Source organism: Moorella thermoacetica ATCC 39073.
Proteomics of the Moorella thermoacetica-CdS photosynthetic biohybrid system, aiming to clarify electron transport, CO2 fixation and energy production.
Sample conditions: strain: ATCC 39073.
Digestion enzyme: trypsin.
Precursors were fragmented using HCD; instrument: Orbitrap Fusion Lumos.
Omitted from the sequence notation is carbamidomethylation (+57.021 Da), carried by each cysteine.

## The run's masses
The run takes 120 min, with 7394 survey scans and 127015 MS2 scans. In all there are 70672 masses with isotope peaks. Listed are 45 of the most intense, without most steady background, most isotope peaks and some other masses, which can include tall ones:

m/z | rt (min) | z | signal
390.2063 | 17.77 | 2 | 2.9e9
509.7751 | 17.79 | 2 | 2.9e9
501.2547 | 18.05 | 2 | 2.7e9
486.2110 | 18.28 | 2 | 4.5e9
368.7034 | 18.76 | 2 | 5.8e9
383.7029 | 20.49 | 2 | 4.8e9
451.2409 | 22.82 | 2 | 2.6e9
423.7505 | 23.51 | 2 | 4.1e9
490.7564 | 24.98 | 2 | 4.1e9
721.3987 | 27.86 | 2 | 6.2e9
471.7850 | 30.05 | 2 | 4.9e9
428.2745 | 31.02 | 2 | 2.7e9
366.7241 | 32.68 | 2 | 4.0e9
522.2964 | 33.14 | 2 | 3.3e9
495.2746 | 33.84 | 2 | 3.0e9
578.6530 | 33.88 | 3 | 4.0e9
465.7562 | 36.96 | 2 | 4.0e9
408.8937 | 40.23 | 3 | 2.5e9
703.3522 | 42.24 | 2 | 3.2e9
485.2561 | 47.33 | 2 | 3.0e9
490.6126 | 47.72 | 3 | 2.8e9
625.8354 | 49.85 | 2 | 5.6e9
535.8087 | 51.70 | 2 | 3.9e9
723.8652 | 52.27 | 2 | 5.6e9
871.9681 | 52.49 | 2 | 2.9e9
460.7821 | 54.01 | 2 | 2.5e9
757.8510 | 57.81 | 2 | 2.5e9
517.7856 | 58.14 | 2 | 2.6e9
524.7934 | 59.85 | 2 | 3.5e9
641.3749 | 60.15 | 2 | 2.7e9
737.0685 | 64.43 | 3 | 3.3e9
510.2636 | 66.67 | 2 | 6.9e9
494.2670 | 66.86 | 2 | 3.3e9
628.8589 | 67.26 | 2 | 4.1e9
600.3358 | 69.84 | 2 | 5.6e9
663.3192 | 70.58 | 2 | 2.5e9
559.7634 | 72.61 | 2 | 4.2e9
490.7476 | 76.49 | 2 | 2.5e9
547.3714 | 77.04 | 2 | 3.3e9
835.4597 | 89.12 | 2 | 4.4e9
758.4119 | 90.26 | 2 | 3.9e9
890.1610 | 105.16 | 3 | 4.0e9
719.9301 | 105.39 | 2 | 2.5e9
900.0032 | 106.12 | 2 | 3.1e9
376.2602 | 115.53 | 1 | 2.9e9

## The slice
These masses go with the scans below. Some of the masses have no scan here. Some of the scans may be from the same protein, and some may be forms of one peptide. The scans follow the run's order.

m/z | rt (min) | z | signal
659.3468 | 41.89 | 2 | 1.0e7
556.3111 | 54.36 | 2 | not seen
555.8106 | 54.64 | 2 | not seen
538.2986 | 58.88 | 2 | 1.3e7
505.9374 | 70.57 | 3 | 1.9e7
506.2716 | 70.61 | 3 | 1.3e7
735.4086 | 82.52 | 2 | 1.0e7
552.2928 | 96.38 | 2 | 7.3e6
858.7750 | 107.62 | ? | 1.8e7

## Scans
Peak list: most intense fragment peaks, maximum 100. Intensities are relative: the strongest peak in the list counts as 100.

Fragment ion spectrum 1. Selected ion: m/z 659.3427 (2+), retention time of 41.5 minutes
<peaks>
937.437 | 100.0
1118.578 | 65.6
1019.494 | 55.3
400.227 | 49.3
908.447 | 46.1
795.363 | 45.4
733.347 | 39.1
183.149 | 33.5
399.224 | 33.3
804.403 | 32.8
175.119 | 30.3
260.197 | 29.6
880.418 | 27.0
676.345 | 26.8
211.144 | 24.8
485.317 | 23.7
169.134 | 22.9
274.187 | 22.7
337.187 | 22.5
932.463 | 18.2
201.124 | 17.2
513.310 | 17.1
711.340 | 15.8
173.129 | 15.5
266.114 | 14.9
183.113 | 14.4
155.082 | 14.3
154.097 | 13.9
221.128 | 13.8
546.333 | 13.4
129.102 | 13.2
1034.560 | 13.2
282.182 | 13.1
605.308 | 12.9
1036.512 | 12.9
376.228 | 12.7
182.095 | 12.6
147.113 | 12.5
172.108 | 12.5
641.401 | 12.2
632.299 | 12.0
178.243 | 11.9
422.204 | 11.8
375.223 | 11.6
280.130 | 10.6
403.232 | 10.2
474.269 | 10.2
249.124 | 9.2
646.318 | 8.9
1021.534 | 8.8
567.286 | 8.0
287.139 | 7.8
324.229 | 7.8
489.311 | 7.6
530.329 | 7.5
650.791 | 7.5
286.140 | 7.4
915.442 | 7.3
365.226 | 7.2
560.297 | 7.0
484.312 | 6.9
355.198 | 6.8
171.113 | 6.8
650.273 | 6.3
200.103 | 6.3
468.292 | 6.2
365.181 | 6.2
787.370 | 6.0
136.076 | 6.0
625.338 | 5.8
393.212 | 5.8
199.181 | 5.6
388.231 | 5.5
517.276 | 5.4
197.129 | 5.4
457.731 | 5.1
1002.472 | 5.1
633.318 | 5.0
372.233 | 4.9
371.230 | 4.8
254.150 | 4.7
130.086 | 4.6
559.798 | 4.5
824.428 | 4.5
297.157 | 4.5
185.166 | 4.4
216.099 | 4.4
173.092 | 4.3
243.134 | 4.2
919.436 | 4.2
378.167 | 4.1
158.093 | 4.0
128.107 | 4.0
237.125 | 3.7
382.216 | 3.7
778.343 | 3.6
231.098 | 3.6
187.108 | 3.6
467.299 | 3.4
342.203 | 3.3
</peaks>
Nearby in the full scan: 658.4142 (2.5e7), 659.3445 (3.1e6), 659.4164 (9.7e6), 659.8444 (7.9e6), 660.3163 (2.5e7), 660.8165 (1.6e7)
Identified fragments:
  175.119 y_1 +R
  274.187 y_2 +V
  403.232 y_3 +E
  632.299 y_5 +ND
  795.363 y_6 +Y
  908.447 y_7 +I
  1021.534 y_8 +I
  1118.578 y_9 +P
  559.798 y_9²⁺
  200.103 b_2 +QA
  297.157 b_3 +P
  158.093 y_1-NH3
  778.343 y_6-NH3
  182.095 b_2-H2O
  280.130 b_3-NH3
  393.212 b_4-NH3
  172.108 a_2
  282.182 internal-API
  324.229 internal-PII
  136.076 immonium Y
Call: QAPIIYNDEVR - near certain, 99%
From: Methionine synthase (Moth_1905, Q2RH84)
Probable second peptide in the scan: VTVSQQAMAEVR, charge 2, m/z 659.84; its peaks: b_2 201.124, y_4 474.269, y_5 605.308, y_6 676.345, y_7 804.403, y_8 932.463, y_9 1019.494

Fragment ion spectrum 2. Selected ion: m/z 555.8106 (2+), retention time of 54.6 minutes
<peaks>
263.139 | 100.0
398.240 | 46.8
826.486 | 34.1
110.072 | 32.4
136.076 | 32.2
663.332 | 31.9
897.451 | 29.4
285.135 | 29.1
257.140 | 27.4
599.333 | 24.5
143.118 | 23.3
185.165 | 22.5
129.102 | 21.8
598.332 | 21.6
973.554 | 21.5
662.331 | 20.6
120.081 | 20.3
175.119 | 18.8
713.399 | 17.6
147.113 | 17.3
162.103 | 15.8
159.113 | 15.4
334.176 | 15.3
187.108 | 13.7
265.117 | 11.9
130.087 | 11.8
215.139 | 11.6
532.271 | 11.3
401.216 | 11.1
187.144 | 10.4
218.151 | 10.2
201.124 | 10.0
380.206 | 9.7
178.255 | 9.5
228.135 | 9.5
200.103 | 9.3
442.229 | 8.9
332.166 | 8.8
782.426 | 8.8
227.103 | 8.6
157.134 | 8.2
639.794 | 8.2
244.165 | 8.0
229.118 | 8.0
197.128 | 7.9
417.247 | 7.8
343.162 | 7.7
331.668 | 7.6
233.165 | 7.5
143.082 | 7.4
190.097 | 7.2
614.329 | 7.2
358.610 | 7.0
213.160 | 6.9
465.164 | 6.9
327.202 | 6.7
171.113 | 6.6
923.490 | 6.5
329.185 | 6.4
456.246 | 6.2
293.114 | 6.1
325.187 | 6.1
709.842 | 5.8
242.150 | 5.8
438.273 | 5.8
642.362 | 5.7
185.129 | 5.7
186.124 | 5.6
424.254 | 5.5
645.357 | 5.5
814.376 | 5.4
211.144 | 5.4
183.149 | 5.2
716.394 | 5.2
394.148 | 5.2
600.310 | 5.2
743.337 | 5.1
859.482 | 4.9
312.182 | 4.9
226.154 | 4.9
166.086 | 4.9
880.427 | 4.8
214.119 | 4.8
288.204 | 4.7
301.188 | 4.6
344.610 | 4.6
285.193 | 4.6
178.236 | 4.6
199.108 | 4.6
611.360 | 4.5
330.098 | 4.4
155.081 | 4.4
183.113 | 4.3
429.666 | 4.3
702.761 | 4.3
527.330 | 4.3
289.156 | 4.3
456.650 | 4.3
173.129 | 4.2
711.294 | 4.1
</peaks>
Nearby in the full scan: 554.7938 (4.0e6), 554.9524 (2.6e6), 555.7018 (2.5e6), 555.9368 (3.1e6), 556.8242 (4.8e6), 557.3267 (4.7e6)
Identified fragments:
  147.113 y_1 +K
  244.165 y_2 +P
  301.188 y_3 +G
  398.240 y_4 +P
  642.362 y_6 +ML
  713.399 y_7 +A
  826.486 y_8 +L
  973.554 y_9 +F
  285.135 b_2 +HF
  129.102 y_1-H2O
  130.087 y_1-NH3
  226.154 y_2-H2O
  380.206 b_3-H2O
  257.140 a_2
  110.072 immonium H
  120.081 immonium F
Call: HFLAMLPGPK - near certain, 99%
From: Methionine synthase (Moth_1905, Q2RH84)

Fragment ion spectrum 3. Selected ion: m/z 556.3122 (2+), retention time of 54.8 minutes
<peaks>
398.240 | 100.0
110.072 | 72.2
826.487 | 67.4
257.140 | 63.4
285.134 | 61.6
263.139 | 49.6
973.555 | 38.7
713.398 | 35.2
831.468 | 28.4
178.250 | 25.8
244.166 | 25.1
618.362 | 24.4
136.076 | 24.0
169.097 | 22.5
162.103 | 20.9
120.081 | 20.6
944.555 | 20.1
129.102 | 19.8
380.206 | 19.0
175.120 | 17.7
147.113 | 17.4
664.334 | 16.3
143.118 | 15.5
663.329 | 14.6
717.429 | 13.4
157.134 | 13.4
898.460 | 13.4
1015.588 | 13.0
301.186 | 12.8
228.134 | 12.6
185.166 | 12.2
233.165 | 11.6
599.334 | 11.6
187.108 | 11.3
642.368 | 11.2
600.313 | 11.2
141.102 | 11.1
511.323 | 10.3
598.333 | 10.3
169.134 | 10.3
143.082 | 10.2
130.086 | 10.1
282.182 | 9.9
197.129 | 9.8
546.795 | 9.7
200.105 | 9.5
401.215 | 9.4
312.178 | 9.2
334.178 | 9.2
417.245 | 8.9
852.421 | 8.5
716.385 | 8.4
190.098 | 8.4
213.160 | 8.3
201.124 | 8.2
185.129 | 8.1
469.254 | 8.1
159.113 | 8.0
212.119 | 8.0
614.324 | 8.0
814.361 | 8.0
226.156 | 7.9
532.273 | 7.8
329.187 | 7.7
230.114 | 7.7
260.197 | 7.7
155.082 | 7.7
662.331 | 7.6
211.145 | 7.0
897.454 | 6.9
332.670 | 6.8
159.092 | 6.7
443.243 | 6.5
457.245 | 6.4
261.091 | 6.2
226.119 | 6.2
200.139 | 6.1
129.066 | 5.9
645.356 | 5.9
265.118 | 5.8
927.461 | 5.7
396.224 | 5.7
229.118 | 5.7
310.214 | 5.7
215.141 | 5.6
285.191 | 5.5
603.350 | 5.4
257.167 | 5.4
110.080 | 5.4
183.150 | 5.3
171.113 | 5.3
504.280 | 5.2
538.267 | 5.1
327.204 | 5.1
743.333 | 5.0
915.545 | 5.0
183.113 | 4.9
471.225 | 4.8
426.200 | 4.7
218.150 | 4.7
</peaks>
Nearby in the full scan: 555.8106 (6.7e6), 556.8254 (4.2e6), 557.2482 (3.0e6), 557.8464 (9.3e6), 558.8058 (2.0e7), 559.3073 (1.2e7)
Identified fragments:
  147.113 y_1 +K
  244.166 y_2 +P
  301.186 y_3 +G
  398.240 y_4 +P
  511.323 y_5 +L
  642.368 y_6 +M
  713.398 y_7 +A
  826.487 y_8 +L
  973.555 y_9 +F
  285.134 b_2 +HF
  469.254 b_4 +LA
  129.102 y_1-H2O
  130.086 y_1-NH3
  226.156 y_2-H2O
  380.206 b_3-H2O
  257.140 a_2
  155.082 internal-PG
  157.134 internal-LA-CO
  183.150 internal-LP-CO
  185.129 internal-LA
  211.145 internal-LP
  110.072 immonium H
  120.081 immonium F
Call: HFLAMLPGPK isolated at M+1 - near certain, 99%
From: Methionine synthase (Moth_1905, Q2RH84)

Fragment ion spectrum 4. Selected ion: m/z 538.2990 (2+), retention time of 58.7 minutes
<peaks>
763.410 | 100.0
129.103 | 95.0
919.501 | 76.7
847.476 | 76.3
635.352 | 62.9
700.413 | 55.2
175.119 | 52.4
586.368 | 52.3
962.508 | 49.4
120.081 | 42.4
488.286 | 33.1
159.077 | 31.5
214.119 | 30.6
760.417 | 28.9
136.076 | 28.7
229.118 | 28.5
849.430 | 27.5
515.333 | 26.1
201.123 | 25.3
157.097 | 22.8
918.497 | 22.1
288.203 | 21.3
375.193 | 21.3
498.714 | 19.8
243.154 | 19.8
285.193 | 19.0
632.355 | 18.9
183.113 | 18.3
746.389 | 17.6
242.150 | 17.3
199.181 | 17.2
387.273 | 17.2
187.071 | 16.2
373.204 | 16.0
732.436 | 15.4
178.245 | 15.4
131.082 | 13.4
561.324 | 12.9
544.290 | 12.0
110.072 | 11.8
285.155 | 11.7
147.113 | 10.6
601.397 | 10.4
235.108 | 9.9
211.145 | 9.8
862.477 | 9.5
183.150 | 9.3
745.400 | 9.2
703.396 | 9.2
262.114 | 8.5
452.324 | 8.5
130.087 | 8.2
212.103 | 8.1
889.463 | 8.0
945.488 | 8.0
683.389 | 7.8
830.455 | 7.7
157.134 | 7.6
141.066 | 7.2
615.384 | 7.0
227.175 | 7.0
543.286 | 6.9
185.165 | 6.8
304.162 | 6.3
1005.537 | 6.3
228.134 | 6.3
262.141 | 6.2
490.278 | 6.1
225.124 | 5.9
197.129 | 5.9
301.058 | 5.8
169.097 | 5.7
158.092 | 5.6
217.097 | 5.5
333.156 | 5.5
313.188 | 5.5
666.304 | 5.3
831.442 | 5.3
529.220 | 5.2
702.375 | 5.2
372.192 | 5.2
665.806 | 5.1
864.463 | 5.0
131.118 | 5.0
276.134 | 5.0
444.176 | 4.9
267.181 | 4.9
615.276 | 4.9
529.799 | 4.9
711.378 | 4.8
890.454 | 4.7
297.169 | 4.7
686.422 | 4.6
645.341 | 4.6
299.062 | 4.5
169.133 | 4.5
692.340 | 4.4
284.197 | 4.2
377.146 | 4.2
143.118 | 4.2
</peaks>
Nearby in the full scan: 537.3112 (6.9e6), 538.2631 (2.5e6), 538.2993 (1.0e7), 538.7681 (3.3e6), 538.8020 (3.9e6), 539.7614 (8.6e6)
Identified fragments:
  175.119 y_1 +R
  288.203 y_2 +I
  387.273 y_3 +V
  515.333 y_4 +Q
  586.368 y_5 +A
  700.413 y_6 +N
  847.476 y_7 +F
  962.508 y_8 +D
  229.118 b_2 +LD
  158.092 y_1-NH3
  683.389 y_6-NH3
  830.455 y_7-NH3
  945.488 y_8-NH3
  201.123 a_2
  333.156 internal-FNA
  377.146 internal-DFN
  120.081 immonium F
Call: LDFNAQVIR - near certain, 99%
From: Methionine synthase (Moth_1905, Q2RH84)
Probable second peptide in the scan: DAEGAAAAMLR, charge 2, m/z 538.26; its peaks: b_2 187.071, b_5 444.176, y_4 490.278, y_6 632.355, y_7 703.396, y_8 760.417, y_9 889.463

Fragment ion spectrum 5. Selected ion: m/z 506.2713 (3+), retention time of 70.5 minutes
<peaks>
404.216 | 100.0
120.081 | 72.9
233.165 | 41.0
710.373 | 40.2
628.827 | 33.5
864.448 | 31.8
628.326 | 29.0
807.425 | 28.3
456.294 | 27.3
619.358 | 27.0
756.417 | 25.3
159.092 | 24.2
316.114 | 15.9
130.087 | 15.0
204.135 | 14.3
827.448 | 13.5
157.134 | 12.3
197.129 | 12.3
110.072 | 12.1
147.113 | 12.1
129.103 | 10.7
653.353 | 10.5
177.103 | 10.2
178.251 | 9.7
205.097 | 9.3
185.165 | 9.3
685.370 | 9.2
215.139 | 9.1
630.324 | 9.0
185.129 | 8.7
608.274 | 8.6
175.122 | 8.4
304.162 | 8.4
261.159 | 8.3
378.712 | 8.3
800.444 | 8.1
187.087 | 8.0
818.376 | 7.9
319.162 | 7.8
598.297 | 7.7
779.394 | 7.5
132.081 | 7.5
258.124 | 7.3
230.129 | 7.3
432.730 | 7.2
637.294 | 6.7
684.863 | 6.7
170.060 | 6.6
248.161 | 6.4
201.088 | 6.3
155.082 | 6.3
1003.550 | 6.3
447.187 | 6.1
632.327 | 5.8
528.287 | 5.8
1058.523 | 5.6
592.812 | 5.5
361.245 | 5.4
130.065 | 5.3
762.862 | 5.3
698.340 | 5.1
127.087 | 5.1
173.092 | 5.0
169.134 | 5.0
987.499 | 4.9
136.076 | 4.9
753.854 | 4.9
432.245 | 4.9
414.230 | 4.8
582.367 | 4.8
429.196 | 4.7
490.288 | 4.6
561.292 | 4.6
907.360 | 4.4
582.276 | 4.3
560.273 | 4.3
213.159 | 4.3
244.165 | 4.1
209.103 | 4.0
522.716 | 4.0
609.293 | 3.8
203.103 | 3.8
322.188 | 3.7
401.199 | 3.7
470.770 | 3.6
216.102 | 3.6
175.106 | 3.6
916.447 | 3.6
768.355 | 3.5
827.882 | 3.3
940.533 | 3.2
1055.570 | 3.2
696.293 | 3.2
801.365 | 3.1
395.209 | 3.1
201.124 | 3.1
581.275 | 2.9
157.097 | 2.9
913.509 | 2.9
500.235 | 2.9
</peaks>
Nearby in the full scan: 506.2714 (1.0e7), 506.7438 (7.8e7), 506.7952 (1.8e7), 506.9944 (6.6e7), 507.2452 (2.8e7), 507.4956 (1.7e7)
Identified fragments:
  175.122 y_1 +R
  456.294 y_4 +PAI
  619.358 y_5 +Y
  756.417 y_6 +H
  378.712 y_6²⁺
  827.448 y_7 +A
  414.230 y_7²⁺
  940.533 y_8 +L
  470.770 y_8²⁺
  1055.570 y_9 +D
  528.287 y_9²⁺
  592.812 y_10²⁺ +E
  628.326 y_11²⁺ +A
  684.863 y_12²⁺ +L
  261.159 b_2 +FL
  233.165 a_2
  316.114 internal-AED
  322.188 internal-LAH
  429.196 internal-LAED
  110.072 immonium H
  120.081 immonium F
  136.076 immonium Y
  628.827 y_11²⁺ M+1
  685.370 y_12²⁺ M+1
Call: FLAEDLAHYPAIR isolated at M+1 - near certain, 99%
From: Methionine synthase (Moth_1905, Q2RH84)

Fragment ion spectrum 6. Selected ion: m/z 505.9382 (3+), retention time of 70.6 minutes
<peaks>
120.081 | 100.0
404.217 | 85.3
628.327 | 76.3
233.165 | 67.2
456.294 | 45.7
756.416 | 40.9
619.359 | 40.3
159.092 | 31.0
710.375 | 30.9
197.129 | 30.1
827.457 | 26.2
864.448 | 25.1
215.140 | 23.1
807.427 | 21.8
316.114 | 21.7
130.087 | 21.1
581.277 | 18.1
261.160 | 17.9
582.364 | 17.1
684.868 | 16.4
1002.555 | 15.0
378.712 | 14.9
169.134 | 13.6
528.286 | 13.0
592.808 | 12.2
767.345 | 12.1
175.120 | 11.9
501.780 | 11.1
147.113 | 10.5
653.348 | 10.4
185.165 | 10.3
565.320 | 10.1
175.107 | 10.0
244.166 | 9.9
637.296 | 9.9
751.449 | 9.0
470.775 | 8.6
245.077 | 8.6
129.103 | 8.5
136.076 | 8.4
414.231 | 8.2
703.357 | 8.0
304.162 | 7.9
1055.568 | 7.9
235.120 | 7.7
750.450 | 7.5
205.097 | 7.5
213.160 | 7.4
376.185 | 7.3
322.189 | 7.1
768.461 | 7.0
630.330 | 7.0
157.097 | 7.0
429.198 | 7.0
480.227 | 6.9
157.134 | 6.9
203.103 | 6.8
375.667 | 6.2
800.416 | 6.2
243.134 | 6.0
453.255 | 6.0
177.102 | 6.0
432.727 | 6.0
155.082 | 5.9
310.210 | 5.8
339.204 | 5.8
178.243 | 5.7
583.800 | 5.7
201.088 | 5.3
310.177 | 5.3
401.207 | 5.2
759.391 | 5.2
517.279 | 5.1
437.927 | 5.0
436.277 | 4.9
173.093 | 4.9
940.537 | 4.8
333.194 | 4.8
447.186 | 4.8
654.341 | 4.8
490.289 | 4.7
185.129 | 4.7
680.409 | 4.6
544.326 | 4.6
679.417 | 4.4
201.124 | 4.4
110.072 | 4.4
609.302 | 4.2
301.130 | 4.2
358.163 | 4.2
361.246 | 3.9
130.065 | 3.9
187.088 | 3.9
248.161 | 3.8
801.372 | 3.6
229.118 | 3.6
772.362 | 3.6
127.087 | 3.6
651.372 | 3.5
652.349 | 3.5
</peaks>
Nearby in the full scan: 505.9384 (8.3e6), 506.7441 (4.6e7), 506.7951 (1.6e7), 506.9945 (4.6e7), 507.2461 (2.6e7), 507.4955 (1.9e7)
Identified fragments:
  175.120 y_1 +R
  456.294 y_4 +PAI
  619.359 y_5 +Y
  756.416 y_6 +H
  378.712 y_6²⁺
  827.457 y_7 +A
  414.231 y_7²⁺
  940.537 y_8 +L
  470.775 y_8²⁺
  1055.568 y_9 +D
  528.286 y_9²⁺
  592.808 y_10²⁺ +E
  628.327 y_11²⁺ +A
  684.868 y_12²⁺ +L
  261.160 b_2 +FL
  583.800 y_10-H2O²⁺
  233.165 a_2
  157.134 internal-LA-CO
  173.093 internal-AE-CO
  185.129 internal-LA
  201.088 internal-AE
  201.124 internal-DL-CO
  229.118 internal-DL
  245.077 internal-ED
  301.130 internal-HY
  316.114 internal-AED
  322.189 internal-LAH
  358.163 internal-EDL
  429.198 internal-LAED
  110.072 immonium H
  120.081 immonium F
  136.076 immonium Y
Call: FLAEDLAHYPAIR - near certain, 99%
From: Methionine synthase (Moth_1905, Q2RH84)

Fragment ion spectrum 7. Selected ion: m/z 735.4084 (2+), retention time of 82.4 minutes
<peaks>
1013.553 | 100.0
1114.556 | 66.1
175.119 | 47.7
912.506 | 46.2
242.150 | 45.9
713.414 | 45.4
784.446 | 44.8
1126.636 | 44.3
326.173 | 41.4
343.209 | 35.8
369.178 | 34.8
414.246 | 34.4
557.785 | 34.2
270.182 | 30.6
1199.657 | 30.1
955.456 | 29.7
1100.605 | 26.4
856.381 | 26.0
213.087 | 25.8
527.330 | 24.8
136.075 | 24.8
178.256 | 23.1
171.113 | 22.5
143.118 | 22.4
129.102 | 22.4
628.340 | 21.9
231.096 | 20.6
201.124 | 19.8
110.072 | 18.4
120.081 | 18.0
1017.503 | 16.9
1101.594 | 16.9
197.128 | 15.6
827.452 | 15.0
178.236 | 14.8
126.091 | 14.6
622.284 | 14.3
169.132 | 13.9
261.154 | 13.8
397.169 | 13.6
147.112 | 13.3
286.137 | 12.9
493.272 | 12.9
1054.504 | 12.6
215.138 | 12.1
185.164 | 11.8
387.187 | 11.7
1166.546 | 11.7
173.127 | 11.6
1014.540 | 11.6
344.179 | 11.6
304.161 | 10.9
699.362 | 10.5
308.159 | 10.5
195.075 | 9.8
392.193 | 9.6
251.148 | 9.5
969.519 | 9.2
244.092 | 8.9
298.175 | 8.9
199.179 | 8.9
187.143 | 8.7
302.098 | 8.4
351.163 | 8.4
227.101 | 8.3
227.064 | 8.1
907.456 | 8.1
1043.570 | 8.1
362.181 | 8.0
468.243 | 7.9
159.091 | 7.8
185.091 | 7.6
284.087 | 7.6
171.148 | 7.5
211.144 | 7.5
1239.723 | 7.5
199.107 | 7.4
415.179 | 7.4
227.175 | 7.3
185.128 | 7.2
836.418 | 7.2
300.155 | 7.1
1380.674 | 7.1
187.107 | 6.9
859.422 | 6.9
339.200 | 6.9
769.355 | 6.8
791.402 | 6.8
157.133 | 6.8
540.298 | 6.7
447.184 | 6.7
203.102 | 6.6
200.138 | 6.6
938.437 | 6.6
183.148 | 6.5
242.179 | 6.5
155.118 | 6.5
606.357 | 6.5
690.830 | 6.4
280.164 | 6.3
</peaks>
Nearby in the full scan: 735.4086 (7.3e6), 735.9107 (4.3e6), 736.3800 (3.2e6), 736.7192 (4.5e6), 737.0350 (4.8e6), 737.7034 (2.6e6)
Identified fragments:
  175.119 y_1 +R
  343.209 y_3 +PA
  414.246 y_4 +A
  527.330 y_5 +L
  713.414 y_6 +W
  784.446 y_7 +A
  912.506 y_8 +Q
  1013.553 y_9 +T
  1126.636 y_10 +I
  1239.723 y_11 +I
  231.096 b_2 +ET
  344.179 b_3 +I
  213.087 b_2-H2O
  326.173 b_3-H2O
  540.298 b_5-H2O
  203.102 a_2
  159.091 immonium W
Call: ETIITQAWLAPAR - near certain, 99%
From: Methionine synthase (Moth_1905, Q2RH84)
Probable second peptide in the scan: EDGLVVSFTEMNK, charge 2, m/z 734.85; its peaks: y_1 147.112, y_2 261.154, b_3 302.098, b_4 415.179, y_5 622.284, y_6 769.355, y_8 955.456

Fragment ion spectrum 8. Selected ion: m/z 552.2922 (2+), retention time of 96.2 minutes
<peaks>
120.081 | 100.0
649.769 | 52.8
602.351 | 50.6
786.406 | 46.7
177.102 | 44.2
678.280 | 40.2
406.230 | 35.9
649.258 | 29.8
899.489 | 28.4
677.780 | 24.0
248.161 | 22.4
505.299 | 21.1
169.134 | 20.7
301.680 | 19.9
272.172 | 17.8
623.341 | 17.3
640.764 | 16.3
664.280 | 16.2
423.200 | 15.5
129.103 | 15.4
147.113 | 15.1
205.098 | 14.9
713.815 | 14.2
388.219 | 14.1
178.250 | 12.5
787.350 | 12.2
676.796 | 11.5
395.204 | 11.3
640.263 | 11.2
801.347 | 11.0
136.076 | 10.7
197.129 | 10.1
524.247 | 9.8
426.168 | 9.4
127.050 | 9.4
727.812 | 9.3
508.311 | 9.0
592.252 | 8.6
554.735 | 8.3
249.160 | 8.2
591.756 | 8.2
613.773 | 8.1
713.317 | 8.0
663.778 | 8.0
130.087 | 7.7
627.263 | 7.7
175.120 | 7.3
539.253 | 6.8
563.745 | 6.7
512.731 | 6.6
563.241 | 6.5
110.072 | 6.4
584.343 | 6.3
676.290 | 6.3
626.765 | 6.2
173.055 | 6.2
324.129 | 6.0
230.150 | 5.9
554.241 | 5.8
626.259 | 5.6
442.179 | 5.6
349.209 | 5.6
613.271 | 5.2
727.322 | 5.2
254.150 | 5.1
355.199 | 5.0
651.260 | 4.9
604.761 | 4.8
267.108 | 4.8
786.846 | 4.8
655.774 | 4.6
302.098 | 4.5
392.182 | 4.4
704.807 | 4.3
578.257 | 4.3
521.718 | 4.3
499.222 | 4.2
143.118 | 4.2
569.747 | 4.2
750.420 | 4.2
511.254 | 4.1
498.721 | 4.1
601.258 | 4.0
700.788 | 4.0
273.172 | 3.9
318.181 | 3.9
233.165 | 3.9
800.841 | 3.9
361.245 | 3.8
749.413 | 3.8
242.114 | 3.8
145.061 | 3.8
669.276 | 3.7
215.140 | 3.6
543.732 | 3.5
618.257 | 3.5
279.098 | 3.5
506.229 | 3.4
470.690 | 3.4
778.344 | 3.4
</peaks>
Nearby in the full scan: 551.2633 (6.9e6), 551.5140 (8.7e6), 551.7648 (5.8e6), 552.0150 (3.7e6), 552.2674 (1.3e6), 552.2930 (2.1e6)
Identified fragments:
  147.113 y_1 +K
  248.161 y_2 +T
  361.245 y_3 +I
  508.311 y_4 +F
  623.341 y_5 +D
  786.406 y_6 +Y
  899.489 y_7 +L
  205.098 b_2 +GF
  318.181 b_3 +L
  129.103 y_1-H2O
  130.087 y_1-NH3
  230.150 y_2-H2O
  578.257 b_5-H2O
  177.102 a_2
  392.182 internal-LYD
  426.168 internal-YDF
  539.253 internal-FLYD
  120.081 immonium F
  136.076 immonium Y
Call: GFLYDFITK - near certain, 99%
From: Methionine synthase (Moth_1905, Q2RH84)

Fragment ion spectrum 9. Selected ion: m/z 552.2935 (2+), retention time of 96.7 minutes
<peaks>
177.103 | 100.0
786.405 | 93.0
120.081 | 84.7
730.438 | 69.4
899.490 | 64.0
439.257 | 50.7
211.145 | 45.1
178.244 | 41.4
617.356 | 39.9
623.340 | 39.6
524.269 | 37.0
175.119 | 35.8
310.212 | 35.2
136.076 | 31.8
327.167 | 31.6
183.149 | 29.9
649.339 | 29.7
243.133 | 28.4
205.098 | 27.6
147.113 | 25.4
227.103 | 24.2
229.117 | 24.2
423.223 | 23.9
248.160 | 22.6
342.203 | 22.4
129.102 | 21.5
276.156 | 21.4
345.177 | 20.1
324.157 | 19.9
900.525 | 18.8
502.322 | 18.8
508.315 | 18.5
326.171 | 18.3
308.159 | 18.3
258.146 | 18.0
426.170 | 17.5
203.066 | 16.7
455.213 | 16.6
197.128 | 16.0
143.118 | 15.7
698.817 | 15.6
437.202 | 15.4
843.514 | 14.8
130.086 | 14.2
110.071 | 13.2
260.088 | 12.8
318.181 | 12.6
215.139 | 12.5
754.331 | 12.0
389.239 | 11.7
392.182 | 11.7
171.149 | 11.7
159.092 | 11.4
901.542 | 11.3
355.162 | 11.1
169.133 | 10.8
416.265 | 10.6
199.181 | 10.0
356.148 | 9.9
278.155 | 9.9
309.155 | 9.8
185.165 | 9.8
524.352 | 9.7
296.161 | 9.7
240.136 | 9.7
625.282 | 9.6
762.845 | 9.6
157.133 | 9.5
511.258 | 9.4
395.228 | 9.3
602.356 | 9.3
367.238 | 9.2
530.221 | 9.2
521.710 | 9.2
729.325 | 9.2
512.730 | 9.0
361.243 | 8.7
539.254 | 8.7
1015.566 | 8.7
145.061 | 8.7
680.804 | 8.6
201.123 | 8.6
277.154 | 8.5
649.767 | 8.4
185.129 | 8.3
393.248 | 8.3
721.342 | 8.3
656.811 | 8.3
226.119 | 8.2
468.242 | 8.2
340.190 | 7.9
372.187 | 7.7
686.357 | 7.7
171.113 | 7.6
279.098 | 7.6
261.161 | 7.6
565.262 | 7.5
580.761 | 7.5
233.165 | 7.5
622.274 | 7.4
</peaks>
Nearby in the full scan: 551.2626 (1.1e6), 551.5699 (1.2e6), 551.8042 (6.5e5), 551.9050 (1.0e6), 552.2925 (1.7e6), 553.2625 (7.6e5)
Same precursor as scan 8. Shared peaks include scan 8's b_3, y_1, y_2, y_3, y_4, y_5, y_6 and y_7.
Identified fragments:
  147.113 y_1 +K
  248.160 y_2 +T
  361.243 y_3 +I
  508.315 y_4 +F
  623.340 y_5 +D
  786.405 y_6 +Y
  899.490 y_7 +L
  205.098 b_2 +GF
  318.181 b_3 +L
  129.102 y_1-H2O
  130.086 y_1-NH3
  177.103 a_2
  392.182 internal-LYD
  426.170 internal-YDF
  539.254 internal-FLYD
  120.081 immonium F
  136.076 immonium Y
Call: GFLYDFITK - near certain, 99%
From: Methionine synthase (Moth_1905, Q2RH84)

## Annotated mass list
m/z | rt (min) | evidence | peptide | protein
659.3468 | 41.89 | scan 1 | QAPIIYNDEVR | Methionine synthase (Q2RH84)
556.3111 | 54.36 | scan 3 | HFLAMLPGPK isolated at M+1 | Methionine synthase (Q2RH84)
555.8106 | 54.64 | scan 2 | HFLAMLPGPK | Methionine synthase (Q2RH84)
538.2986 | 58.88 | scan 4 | LDFNAQVIR | Methionine synthase (Q2RH84)
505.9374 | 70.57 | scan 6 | FLAEDLAHYPAIR | Methionine synthase (Q2RH84)
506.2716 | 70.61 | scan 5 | FLAEDLAHYPAIR isolated at M+1 | Methionine synthase (Q2RH84)
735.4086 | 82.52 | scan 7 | ETIITQAWLAPAR | Methionine synthase (Q2RH84)
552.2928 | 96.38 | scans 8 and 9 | GFLYDFITK | Methionine synthase (Q2RH84)
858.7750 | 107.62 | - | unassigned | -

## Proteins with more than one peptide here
- Scans 1, 2, 3, 4, 5, 6, 7, 8 and 9: 6 peptides of Methionine synthase (Moth_1905, Q2RH84). These scans cover residues 60-68, 104-116, 134-153, 199-208 and 296-308 of its 341 residues.